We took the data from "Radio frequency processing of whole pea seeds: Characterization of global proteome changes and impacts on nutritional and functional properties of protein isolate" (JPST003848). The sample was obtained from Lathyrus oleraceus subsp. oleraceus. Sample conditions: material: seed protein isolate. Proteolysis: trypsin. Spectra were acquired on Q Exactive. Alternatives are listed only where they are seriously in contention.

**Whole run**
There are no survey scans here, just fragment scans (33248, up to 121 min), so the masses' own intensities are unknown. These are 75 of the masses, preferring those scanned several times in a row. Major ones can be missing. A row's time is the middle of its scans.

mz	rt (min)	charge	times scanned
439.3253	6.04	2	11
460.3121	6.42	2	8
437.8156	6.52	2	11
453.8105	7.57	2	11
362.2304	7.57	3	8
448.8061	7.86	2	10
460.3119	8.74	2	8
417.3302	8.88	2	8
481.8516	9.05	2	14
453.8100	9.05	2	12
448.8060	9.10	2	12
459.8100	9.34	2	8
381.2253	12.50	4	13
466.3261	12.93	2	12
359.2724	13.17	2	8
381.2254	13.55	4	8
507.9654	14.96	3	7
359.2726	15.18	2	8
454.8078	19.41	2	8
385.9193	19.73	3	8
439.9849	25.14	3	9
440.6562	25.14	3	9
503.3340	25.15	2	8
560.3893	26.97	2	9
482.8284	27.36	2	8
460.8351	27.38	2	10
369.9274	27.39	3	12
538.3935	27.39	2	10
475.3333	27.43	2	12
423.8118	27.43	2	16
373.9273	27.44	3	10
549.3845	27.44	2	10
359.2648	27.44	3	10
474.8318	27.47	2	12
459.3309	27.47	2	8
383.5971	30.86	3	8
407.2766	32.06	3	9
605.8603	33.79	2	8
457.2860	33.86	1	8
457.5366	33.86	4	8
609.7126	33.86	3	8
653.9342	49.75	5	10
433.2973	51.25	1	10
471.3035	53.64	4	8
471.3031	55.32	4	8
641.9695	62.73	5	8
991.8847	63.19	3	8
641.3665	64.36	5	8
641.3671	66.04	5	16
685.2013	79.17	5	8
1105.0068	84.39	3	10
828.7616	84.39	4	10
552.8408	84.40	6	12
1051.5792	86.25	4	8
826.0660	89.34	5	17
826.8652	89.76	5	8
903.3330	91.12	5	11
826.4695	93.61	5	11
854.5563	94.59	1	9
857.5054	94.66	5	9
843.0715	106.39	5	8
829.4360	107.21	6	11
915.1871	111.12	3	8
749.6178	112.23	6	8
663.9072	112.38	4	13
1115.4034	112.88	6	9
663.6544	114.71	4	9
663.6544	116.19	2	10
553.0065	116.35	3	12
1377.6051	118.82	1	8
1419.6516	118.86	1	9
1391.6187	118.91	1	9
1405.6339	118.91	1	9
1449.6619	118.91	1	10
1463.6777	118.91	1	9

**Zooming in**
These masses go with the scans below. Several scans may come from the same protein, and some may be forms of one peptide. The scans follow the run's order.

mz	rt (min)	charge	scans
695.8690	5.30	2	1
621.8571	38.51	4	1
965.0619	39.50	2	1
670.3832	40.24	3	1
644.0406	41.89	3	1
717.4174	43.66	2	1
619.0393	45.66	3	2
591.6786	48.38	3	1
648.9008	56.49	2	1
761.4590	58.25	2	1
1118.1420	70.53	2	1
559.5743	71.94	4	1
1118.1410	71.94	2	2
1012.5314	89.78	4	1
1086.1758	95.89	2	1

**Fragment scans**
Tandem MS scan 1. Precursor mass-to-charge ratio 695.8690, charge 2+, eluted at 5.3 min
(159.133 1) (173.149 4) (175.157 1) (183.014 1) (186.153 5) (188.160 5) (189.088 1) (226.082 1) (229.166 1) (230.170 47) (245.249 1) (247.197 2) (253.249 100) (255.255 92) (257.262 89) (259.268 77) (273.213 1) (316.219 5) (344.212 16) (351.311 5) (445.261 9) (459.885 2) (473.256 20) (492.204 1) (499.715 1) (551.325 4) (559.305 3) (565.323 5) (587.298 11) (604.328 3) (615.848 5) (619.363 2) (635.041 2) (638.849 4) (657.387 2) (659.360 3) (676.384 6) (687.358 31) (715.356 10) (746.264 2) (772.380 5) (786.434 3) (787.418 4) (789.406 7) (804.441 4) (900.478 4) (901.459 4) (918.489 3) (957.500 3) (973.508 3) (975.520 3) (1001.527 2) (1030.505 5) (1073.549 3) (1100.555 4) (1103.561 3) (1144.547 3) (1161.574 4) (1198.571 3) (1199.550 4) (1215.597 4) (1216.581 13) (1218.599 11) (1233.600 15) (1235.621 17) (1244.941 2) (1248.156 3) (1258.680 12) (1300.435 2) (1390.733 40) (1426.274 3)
Interpreted peaks: y3 at 619.363, y4 at 676.384, y5 at 804.441, y6 at 918.489, b1 at 344.212, b2 at 473.256, b3 at 587.298, b4 at 715.356, b5 at 772.380, b6^2+ at 565.323, b7 at 1258.680, y4-NH3 at 659.360, y5-H2O at 786.434, y5-NH3 at 787.418, y6-H2O at 900.478, y6-NH3 at 901.459, y7-NH3 at 1030.505, a1 at 316.219, a2 at 445.261, a3 at 559.305, p-NH3^2+ at 687.358, p at 1390.733, internal-NQGK[+229.1629] at 657.387, cleaved tag at 230.170
Matches:
1. [+229.1629]-NENQGK[+229.1629]EN (99%)

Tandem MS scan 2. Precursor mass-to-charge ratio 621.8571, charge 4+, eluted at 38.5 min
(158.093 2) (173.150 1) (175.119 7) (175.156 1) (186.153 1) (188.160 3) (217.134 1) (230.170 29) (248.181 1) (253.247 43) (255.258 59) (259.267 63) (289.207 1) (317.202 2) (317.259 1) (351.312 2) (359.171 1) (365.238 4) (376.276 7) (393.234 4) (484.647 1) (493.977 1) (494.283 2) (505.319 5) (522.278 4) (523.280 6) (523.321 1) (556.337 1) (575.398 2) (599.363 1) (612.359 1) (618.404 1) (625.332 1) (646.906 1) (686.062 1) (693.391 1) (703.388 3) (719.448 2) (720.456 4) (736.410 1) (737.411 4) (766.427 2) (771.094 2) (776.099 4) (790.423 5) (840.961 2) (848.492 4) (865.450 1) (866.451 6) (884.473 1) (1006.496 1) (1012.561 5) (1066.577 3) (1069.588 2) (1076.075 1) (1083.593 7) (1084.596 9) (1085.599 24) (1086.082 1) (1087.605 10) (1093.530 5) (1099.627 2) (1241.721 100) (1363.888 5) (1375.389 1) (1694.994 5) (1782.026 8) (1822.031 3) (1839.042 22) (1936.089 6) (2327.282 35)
Interpreted peaks: y1 at 175.119, y6 at 703.388, y7 at 790.423, y9 at 1006.496, y10 at 1093.530, y16^2+ at 1084.596, b1 at 317.202, b6^2+ at 646.906, b10 at 1694.994, b11 at 1782.026, b12 at 1839.042, b13 at 1936.089, y1-NH3 at 158.093, b12-NH3 at 1822.031, a1 at 289.207, cleaved tag at 230.170
Matches:
1. [+229.1629]-SSSK[+229.1629]K[+229.1629]SVSSESGPFNLR (90%)

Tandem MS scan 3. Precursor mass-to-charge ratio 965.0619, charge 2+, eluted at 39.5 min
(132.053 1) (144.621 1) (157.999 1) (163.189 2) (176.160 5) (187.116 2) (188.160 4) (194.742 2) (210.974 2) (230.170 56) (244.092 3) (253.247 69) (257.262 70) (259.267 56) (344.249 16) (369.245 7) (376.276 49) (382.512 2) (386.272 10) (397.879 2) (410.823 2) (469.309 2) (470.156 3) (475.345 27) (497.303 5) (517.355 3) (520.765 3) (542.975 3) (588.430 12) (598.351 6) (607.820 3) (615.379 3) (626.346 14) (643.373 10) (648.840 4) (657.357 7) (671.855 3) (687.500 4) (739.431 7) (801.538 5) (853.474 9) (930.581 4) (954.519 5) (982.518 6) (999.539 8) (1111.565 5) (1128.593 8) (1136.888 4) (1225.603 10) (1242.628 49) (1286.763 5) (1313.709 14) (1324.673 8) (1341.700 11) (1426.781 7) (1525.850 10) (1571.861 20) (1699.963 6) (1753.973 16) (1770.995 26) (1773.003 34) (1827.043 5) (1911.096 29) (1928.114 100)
Interpreted peaks: y1 at 376.276, y2 at 475.345, y3 at 588.430, y4 at 687.500, y5 at 801.538, y6 at 930.581, y9 at 1286.763, b1 at 386.272, b3 at 643.373, b6 at 999.539, b7 at 1128.593, b8 at 1242.628, b9 at 1341.700, y11-H2O at 1525.850, b2-NH3 at 497.303, b3-NH3 at 626.346, b4-NH3 at 739.431, b5-NH3 at 853.474, b6-NH3 at 982.518, b7-NH3 at 1111.565, b8-NH3 at 1225.603, b9-NH3 at 1324.673, a3 at 615.379, a9 at 1313.709, cleaved tag at 230.170
Matches:
1. [+229.1629]-RQEINEENVIVK[+229.1629] (99%)

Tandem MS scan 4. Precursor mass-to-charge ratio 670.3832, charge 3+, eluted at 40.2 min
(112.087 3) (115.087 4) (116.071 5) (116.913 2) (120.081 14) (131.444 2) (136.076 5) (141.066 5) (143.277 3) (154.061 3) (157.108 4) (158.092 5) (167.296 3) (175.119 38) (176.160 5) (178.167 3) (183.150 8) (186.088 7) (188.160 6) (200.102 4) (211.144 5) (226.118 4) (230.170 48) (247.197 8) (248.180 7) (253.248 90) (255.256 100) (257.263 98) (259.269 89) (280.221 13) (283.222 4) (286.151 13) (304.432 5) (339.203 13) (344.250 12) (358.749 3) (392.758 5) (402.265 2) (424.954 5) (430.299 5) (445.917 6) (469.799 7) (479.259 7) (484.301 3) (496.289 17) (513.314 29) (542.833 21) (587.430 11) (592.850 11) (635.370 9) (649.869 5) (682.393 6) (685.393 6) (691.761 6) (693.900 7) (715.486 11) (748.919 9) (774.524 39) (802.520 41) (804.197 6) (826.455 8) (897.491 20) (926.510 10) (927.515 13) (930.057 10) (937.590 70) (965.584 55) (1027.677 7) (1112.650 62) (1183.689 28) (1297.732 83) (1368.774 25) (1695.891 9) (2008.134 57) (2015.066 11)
Interpreted peaks: y1 at 175.119, y4 at 513.314, y7 at 826.455, y8 at 897.491, b1 at 587.430, b2 at 715.486, b3 at 802.520, b4 at 965.584, b5 at 1112.650, b6 at 1183.689, b7 at 1297.732, b8 at 1368.774, b9^2+ at 748.919, y1-H2O at 157.108, y1-NH3 at 158.092, y2-NH3 at 286.151, y4-NH3 at 496.289, b3-H2O^2+ at 392.758, a3 at 774.524, a4 at 937.590, internal-QPL at 339.203, R-NH3 immonium at 112.087, F immonium at 120.081, Y immonium at 136.076, cleaved tag at 230.170
Matches:
1. [+229.1629]-K[+229.1629]QSYFANAQPLQR (99%)

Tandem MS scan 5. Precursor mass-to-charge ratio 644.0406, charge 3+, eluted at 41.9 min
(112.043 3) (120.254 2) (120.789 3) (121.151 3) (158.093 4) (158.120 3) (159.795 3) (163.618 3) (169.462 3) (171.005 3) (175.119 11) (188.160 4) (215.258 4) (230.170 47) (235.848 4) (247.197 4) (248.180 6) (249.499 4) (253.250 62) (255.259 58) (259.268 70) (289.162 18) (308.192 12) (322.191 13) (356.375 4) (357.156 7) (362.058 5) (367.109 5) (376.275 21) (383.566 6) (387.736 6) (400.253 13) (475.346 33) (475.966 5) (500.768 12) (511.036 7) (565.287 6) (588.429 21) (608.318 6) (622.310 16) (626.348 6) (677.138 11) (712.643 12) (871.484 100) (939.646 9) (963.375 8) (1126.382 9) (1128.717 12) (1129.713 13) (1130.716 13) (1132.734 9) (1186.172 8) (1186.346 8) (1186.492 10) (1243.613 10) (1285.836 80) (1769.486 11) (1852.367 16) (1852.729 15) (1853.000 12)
Compared with scan 3, this peptide measures about 0.99 Da heavier. Shared peaks include scan 3's y1, y2 and y3. Shifted by that mass: that scan's b8 to 1243.613.
Interpreted peaks: y1 at 376.275, y2 at 475.346, y3 at 588.429, b3^2+ at 322.191, b5 at 871.484, b6^2+ at 500.768, b7^2+ at 565.287, b8 at 1243.613, b8^2+ at 622.310, b3-NH3 at 626.348, cleaved tag at 230.170
Matches:
1. [+229.1629]-RQEIN[+0.9840]EENVIVK[+229.1629] (98%)

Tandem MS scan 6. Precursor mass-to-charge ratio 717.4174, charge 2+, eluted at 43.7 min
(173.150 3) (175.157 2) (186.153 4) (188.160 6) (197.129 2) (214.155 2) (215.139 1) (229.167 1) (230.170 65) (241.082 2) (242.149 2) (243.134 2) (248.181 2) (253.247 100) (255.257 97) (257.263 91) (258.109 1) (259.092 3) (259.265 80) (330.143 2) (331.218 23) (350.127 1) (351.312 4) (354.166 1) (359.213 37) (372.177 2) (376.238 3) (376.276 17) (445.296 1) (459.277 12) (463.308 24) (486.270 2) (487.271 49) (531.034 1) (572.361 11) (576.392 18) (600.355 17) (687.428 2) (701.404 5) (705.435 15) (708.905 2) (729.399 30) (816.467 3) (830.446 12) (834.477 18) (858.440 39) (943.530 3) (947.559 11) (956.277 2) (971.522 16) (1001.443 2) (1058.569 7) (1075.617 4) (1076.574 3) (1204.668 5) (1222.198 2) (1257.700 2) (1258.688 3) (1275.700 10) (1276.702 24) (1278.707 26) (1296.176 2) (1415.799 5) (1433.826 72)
Interpreted peaks: y1 at 376.276, y2 at 463.308, y3 at 576.392, y4 at 705.435, y5 at 834.477, y6 at 947.559, y7 at 1075.617, b1 at 359.213, b2 at 487.271, b3 at 600.355, b4 at 729.399, b5 at 858.440, b6 at 971.522, y2-H2O at 445.296, y4-H2O at 687.428, y5-H2O at 816.467, a1 at 331.218, a2 at 459.277, a3 at 572.361, a4 at 701.404, a5 at 830.446, a6 at 943.530, p-NH3^2+ at 708.905, p at 1433.826, internal-IEE-H2O at 354.166, internal-IEE at 372.177, cleaved tag at 230.170
Matches:
1. [+229.1629]-EQIEELSK[+229.1629] (99%)

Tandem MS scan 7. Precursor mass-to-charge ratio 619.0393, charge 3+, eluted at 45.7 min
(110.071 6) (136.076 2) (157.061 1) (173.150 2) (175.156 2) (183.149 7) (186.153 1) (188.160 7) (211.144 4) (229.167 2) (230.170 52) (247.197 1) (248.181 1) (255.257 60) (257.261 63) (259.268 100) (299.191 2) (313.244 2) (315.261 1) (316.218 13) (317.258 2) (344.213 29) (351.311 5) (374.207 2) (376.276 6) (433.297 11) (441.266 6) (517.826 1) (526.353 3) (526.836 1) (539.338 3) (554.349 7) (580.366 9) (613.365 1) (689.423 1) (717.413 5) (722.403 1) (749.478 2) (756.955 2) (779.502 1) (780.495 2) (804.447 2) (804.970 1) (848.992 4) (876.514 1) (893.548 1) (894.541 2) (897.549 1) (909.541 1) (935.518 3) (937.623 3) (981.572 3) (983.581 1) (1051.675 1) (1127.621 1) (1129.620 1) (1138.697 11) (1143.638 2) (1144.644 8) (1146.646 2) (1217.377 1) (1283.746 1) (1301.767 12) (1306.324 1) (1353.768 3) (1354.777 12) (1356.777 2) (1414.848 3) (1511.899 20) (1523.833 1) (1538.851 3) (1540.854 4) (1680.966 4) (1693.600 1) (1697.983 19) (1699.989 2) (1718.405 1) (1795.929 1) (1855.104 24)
Interpreted peaks: y1 at 376.276, y2 at 433.297, y3 at 580.366, y4 at 937.623, y5 at 1051.675, y6 at 1138.697, y7 at 1301.767, y8 at 1414.848, y9 at 1511.899, b1 at 344.213, b2 at 441.266, b3 at 554.349, b4 at 717.413, b5 at 804.447, y5-NH3^2+ at 517.826, y7-H2O at 1283.746, a1 at 316.218, a3 at 526.353, a4 at 689.423, p-NH3^3+ at 613.365, p at 1855.104, internal-PIY at 374.207, internal-YSNK[+229.1629] at 722.403, Y immonium at 136.076, cleaved tag at 230.170
Matches:
1. [+229.1629]-NPIYSNK[+229.1629]FGK[+229.1629] (99%)

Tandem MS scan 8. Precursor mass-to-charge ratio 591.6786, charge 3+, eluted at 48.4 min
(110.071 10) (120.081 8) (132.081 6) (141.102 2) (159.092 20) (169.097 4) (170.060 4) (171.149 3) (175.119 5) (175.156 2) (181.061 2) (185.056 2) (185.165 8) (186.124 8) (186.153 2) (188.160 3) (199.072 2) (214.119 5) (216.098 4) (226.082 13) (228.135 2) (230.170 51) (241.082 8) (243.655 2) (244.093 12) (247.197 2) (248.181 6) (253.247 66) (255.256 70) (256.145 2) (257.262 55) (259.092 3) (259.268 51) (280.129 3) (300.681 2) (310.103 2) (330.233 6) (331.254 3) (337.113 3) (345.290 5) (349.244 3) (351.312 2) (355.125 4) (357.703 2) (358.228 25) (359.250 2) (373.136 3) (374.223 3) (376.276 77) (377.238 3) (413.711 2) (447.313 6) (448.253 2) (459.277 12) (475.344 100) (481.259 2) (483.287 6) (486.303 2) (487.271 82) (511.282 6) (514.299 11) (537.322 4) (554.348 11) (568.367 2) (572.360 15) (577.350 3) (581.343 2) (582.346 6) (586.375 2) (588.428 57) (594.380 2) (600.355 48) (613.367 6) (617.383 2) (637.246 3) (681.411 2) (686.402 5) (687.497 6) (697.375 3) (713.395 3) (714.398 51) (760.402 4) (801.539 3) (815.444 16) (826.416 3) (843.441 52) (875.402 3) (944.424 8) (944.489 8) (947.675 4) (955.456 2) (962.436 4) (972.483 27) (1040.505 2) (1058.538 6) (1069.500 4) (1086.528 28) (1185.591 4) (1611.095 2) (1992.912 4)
Against scan 3, the neutral mass is about 156.10 Da lighter. Recurring here: that scan's y1, y2, y3, y4 and y5. Moved by the same mass: that scan's b3 to 487.271 (b2 here), b6 to 843.441 (b5 here), b7 to 972.483 (b6 here), b8 to 1086.528 (b7 here), b9 to 1185.591 (b8 here).
Interpreted peaks: y1 at 376.276, y2 at 475.344, y3 at 588.428, y4 at 687.497, y5 at 801.539, b1 at 358.228, b2 at 487.271, b3 at 600.355, b4 at 714.398, b5 at 843.441, b6 at 972.483, b7 at 1086.528, b8 at 1185.591, y1-NH3 at 359.250, b3-H2O at 582.346, b4-NH3 at 697.375, b5-NH3 at 826.416, b6-NH3 at 955.456, b7-NH3 at 1069.500, a1 at 330.233, a2 at 459.277, a3 at 572.360, a4 at 686.402, a5 at 815.444, a6 at 944.489, a7 at 1058.538, internal-NV-CO at 186.124, internal-NV at 214.119, internal-NE-CO at 216.098, internal-NE-H2O at 226.082, internal-IN at 228.135, internal-EE-H2O at 241.082, internal-NE at 244.093, internal-EE at 259.092, internal-NEE-H2O at 355.125, internal-NEE at 373.136, cleaved tag at 230.170
Matches:
1. [+229.1629]-QEINEENVIVK[+229.1629] (99%)

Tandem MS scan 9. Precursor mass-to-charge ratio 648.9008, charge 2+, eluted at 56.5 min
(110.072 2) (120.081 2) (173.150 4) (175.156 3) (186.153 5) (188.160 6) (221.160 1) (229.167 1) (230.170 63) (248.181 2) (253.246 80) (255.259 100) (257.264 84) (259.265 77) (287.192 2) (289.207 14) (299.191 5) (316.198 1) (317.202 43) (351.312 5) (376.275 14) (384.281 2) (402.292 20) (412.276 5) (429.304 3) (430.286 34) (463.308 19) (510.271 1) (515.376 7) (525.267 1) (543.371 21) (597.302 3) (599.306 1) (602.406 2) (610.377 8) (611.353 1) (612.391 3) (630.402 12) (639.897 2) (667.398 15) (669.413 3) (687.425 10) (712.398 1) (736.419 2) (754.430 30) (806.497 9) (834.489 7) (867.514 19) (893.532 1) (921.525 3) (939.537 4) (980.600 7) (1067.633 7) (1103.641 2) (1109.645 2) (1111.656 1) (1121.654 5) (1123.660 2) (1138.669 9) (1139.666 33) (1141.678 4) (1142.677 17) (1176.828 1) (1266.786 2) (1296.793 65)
Interpreted peaks: y1 at 376.275, y2 at 463.308, y3 at 610.377, y4 at 667.398, y5 at 754.430, y6 at 867.514, y7 at 980.600, b1 at 317.202, b2 at 430.286, b3 at 543.371, b4 at 630.402, b5 at 687.425, b6 at 834.489, b7 at 921.525, y5-H2O at 736.419, b2-H2O at 412.276, b4-H2O at 612.391, b5-H2O at 669.413, a1 at 289.207, a2 at 402.292, a3 at 515.376, a4 at 602.406, a6 at 806.497, a7 at 893.532, p-H2O^2+ at 639.897, p at 1296.793, F immonium at 120.081, cleaved tag at 230.170
Matches:
1. [+229.1629]-SILSGFSK[+229.1629] (50%)
2. [+229.1629]-SLLSGFSK[+229.1629] (50%)
The I/L forms fit the peaks equally well.

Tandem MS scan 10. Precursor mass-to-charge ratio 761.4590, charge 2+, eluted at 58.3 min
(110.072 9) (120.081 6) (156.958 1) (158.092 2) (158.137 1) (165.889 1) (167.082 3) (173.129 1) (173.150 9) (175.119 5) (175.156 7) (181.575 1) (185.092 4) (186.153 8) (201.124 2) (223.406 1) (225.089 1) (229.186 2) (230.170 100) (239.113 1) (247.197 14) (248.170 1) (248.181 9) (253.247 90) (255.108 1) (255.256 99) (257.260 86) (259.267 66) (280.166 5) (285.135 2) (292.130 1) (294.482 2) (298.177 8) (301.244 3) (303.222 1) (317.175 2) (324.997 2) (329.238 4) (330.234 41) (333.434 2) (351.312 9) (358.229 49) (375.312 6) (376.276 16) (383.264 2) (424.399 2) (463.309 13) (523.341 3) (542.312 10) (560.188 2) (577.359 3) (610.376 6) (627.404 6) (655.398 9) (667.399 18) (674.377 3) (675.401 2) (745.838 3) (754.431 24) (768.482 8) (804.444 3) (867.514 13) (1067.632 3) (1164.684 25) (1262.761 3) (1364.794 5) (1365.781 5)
Interpreted peaks: y1 at 376.276, y2 at 463.309, y3 at 610.376, y4 at 667.399, y5 at 754.431, y6 at 867.514, y8 at 1067.632, y9 at 1164.684, b1 at 358.229, b3 at 542.312, b4 at 655.398, b5 at 768.482, a1 at 330.234, a4 at 627.404, internal-PSL-H2O at 280.166, internal-SGF at 292.130, internal-PSL at 298.177, F immonium at 120.081, cleaved tag at 230.170
Matches:
1. [+229.1629]-QPSLLSGFSK[+229.1629] (99%)

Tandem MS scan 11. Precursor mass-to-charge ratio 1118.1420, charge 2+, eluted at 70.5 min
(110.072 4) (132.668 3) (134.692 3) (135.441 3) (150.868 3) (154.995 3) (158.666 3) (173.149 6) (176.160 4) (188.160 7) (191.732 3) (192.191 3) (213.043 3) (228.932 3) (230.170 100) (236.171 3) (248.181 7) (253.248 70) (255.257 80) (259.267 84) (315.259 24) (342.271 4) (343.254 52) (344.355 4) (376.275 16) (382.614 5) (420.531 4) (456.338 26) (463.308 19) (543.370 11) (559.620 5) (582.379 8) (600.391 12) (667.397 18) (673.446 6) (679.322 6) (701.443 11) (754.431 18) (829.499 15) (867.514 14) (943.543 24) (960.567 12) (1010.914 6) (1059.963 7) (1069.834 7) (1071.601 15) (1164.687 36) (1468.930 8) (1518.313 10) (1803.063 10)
Compared with scan 10, this peptide measures about 713.37 Da heavier. Shared peaks include that scan's y1, y2, y4, y5, y6 and y9. Moved by the same mass: that scan's b1 to 1071.601 (b8 here).
Interpreted peaks: y1 at 376.275, y2 at 463.308, y4 at 667.397, y5 at 754.431, y6 at 867.514, y9 at 1164.687, b1 at 343.254, b2 at 456.338, b3 at 543.370, b4 at 600.391, b5 at 701.443, b6 at 829.499, b7 at 943.543, b8 at 1071.601, b4-H2O at 582.379, a1 at 315.259, a5 at 673.446, cleaved tag at 230.170
Matches:
1. [+229.1629]-LLSGTQNQPSLLSGFSK[+229.1629] (99%)

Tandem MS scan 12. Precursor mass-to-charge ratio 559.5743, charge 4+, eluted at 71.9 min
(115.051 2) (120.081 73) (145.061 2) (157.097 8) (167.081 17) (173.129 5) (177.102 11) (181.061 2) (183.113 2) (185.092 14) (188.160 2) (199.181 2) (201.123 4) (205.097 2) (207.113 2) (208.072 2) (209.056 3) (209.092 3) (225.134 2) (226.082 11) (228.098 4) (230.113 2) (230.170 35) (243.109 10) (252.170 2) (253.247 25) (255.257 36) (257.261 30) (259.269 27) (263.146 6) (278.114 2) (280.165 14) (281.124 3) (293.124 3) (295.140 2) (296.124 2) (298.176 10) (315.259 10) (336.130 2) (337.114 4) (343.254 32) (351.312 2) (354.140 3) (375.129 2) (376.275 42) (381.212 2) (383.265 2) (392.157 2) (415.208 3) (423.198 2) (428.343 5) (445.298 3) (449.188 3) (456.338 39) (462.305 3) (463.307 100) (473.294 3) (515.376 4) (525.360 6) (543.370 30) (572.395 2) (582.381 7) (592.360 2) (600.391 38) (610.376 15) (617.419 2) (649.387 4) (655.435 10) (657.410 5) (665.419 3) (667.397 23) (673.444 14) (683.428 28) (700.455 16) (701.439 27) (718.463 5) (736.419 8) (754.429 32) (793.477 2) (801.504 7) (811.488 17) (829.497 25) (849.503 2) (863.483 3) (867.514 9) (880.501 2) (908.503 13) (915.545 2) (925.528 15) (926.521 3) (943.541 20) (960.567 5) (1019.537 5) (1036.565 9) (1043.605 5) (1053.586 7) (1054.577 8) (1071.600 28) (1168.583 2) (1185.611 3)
Same neutral mass as scan 11, at another charge. The peaks in common include that scan's b6, b7, b8, y1, y2, y4, y5 and y6.
Interpreted peaks: y1 at 376.275, y2 at 463.307, y3 at 610.376, y4 at 667.397, y5 at 754.429, y6 at 867.514, b1 at 343.254, b2 at 456.338, b3 at 543.370, b4 at 600.391, b5 at 701.439, b6 at 829.497, b7 at 943.541, b8 at 1071.600, y2-H2O at 445.298, y3-H2O at 592.360, y4-H2O at 649.387, y5-H2O at 736.419, y6-H2O at 849.503, b3-H2O at 525.360, b4-H2O at 582.381, b5-H2O at 683.428, b6-H2O at 811.488, b7-H2O at 925.528, b7-NH3 at 926.521, b8-H2O at 1053.586, b8-NH3 at 1054.577, a1 at 315.259, a2 at 428.343, a3 at 515.376, a4 at 572.395, a5 at 673.444, a6 at 801.504, a7 at 915.545, a8 at 1043.605, internal-SG at 145.061, internal-PS-CO at 157.097, internal-PS-H2O at 167.081, internal-LS-CO at 173.129, internal-GF-CO at 177.102, internal-LS-H2O at 183.113, internal-PS at 185.092, internal-LS at 201.123, internal-GF at 205.097, internal-TQ at 230.113, internal-QN at 243.109, internal-PSL-H2O at 280.165, internal-PSL at 298.176, F immonium at 120.081, cleaved tag at 230.170
Matches:
1. [+229.1629]-LLSGTQNQPSLLSGFSK[+229.1629] (99%)

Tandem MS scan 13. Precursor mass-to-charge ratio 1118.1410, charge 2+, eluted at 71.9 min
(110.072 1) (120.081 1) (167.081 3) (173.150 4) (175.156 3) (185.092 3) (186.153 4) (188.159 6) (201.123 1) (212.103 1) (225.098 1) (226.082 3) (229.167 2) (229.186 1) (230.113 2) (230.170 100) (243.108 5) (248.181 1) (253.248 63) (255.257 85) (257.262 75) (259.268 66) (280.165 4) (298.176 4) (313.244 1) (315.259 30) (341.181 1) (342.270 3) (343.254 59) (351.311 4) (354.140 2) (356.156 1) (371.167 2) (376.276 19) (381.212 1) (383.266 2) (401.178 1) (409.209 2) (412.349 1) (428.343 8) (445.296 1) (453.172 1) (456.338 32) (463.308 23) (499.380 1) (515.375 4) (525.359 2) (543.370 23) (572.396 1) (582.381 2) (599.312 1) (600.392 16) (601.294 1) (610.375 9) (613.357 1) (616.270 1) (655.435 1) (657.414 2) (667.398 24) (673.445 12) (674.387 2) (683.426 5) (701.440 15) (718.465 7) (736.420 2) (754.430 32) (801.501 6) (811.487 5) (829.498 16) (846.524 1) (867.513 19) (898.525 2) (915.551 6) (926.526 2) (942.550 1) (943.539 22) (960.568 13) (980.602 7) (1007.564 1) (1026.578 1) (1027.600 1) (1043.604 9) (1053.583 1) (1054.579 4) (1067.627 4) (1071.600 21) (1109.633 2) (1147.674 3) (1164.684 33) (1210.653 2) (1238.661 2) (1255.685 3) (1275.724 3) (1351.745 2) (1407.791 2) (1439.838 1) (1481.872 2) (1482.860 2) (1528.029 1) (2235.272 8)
The same neutral mass as scan 12, in a different charge state and at about the same time. Shared peaks include that scan's b7, b8, y1, y2, y3, y4, y5 and y6.
Interpreted peaks: y1 at 376.276, y2 at 463.308, y3 at 610.375, y4 at 667.398, y5 at 754.430, y6 at 867.513, y7 at 980.602, y8 at 1067.627, y9 at 1164.684, b1 at 343.254, b2 at 456.338, b3 at 543.370, b4 at 600.392, b5 at 701.440, b6 at 829.498, b7 at 943.539, b8 at 1071.600, b10 at 1255.685, y2-H2O at 445.296, y5-H2O at 736.420, y10-NH3 at 1275.724, b3-H2O at 525.359, b4-H2O at 582.381, b5-H2O at 683.426, b6-H2O at 811.487, b8-H2O at 1053.583, b8-NH3 at 1054.579, b10-NH3 at 1238.661, b11-NH3 at 1351.745, a1 at 315.259, a2 at 428.343, a3 at 515.375, a4 at 572.396, a5 at 673.445, a6 at 801.501, a7 at 915.551, a8 at 1043.604, p-NH3^2+ at 1109.633, p at 2235.272, internal-PS-H2O at 167.081, internal-PS at 185.092, internal-LS at 201.123, internal-TQ-H2O at 212.103, internal-TQ at 230.113, internal-QN at 243.108, internal-PSL-H2O at 280.165, internal-PSL at 298.176, internal-QNQ at 371.167, internal-GTQN at 401.178, F immonium at 120.081, cleaved tag at 230.170
Matches:
1. [+229.1629]-LLSGTQNQPSLLSGFSK[+229.1629] (99%)

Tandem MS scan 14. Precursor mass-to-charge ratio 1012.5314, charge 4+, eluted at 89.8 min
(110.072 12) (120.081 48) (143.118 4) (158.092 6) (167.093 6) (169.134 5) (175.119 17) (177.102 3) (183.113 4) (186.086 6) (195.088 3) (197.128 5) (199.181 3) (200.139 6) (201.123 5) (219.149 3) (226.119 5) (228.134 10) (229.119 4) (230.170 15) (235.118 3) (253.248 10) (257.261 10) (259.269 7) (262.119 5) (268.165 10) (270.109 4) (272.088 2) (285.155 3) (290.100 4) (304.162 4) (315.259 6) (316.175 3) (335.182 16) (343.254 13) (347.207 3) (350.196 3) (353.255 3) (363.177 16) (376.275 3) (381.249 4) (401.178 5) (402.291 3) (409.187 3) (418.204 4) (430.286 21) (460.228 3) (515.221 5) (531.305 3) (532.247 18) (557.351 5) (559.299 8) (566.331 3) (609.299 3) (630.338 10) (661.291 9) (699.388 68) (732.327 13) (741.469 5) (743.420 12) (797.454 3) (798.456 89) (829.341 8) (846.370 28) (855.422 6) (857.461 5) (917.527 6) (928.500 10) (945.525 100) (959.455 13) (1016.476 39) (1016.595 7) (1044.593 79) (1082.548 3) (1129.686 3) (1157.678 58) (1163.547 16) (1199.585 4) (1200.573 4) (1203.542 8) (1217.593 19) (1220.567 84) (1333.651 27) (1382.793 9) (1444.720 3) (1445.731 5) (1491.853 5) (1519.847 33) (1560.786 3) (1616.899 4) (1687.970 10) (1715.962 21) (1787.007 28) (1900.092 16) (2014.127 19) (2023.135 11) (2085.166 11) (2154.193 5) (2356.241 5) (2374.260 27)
Interpreted peaks: y1 at 175.119, y2 at 304.162, y3 at 418.204, y4 at 532.247, y5 at 661.291, y6 at 732.327, y7 at 846.370, y8 at 959.455, y9 at 1016.476, y10 at 1163.547, y11 at 1220.567, y12 at 1333.651, y14 at 1560.786, y28^2+ at 1445.731, b1 at 343.254, b2 at 430.286, b5 at 699.388, b6 at 798.456, b7 at 945.525, b8 at 1044.593, b9 at 1157.678, b12 at 1382.793, b13 at 1519.847, b14 at 1616.899, b15 at 1715.962, b16 at 1787.007, b17 at 1900.092, b18 at 2014.127, b19 at 2085.166, b22 at 2374.260, y1-NH3 at 158.092, y3-NH3 at 401.178, y4-NH3 at 515.221, y7-NH3 at 829.341, y11-NH3 at 1203.542, b20-H2O at 2154.193, b22-H2O at 2356.241, a1 at 315.259, a2 at 402.291, a7 at 917.527, a8 at 1016.595, a9 at 1129.686, a13 at 1491.853, a15 at 1687.970, internal-GH-CO at 167.093, internal-PV-CO at 169.134, internal-NA at 186.086, internal-GH at 195.088, internal-PV at 197.128, internal-IN-CO at 200.139, internal-DL-CO at 201.123, internal-PAG at 226.119, internal-IN at 228.134, internal-DL at 229.119, internal-HP at 235.118, internal-GFG at 262.119, internal-PVA at 268.165, internal-PGD at 270.109, internal-SSD-H2O at 272.088, internal-GIN at 285.155, internal-SSD at 290.100, internal-PAGH at 363.177, internal-VIPA at 381.249, internal-PAGHP at 460.228, internal-PAGHPV at 559.299, internal-PVAINA at 566.331, H immonium at 110.072, F immonium at 120.081, cleaved tag at 230.170
Matches:
1. [+229.1629]-LSPGDVFVIPAGHPVAINASSDLNLIGFGINAENNER (99%)

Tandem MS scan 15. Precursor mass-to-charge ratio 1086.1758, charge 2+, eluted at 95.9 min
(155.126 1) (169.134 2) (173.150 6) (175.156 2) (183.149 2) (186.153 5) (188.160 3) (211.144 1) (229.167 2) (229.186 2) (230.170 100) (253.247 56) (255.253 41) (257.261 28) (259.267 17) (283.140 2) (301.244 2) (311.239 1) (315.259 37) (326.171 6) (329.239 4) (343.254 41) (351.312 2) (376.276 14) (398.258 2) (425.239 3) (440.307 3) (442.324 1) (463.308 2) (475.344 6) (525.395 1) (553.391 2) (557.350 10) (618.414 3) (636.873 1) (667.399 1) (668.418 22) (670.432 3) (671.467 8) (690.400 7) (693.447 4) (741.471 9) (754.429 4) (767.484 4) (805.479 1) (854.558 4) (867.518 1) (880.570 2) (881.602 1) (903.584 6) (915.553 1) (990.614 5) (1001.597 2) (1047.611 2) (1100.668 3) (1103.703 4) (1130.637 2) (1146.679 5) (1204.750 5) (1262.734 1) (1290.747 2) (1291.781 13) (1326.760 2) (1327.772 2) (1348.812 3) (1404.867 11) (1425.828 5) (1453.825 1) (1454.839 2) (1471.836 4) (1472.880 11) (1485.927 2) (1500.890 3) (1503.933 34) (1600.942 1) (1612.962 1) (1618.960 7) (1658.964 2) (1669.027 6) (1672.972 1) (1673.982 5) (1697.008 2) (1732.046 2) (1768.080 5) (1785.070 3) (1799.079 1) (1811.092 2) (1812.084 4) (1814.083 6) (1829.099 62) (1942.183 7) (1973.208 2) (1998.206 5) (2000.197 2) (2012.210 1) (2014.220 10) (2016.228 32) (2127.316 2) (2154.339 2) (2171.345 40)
Interpreted peaks: none
Matches: no confident match

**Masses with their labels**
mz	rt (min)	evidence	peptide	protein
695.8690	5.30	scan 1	[+229.1629]-NENQGK[+229.1629]EN	vc-2
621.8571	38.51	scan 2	[+229.1629]-SSSK[+229.1629]K[+229.1629]SVSSESGPFNLR	vc-2
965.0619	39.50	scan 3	[+229.1629]-RQEINEENVIVK[+229.1629]	vc-2
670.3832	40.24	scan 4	[+229.1629]-K[+229.1629]QSYFANAQPLQR	vc-2
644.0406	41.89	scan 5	[+229.1629]-RQEIN[+0.9840]EENVIVK[+229.1629]	vc-2
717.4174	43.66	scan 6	[+229.1629]-EQIEELSK[+229.1629]	vc-2
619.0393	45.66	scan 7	[+229.1629]-NPIYSNK[+229.1629]FGK[+229.1629]	vc-2
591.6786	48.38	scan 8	[+229.1629]-QEINEENVIVK[+229.1629]	vc-2
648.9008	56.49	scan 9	[+229.1629]-SILSGFSK[+229.1629] (I or L uncertain)	vc-2
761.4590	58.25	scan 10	[+229.1629]-QPSLLSGFSK[+229.1629]	vc-2
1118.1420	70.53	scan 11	[+229.1629]-LLSGTQNQPSLLSGFSK[+229.1629]	vc-2
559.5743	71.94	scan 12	[+229.1629]-LLSGTQNQPSLLSGFSK[+229.1629]	vc-2
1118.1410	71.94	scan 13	[+229.1629]-LLSGTQNQPSLLSGFSK[+229.1629]	vc-2
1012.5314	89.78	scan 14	[+229.1629]-LSPGDVFVIPAGHPVAINASSDLNLIGFGINAENNER	vc-2
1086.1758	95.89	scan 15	no label	-

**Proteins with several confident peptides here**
- Scans 1, 2, 3, 4, 5, 6, 7, 8, 9, 10, 11, 12, 13 and 14: 11 peptides of Vicilin 47k (vc-2, D3VNE2). These scans cover residues 159-175, 211-222, 226-233, 237-253, 256-265, 323-330, 351-387 and 425-437 of its 438 residues.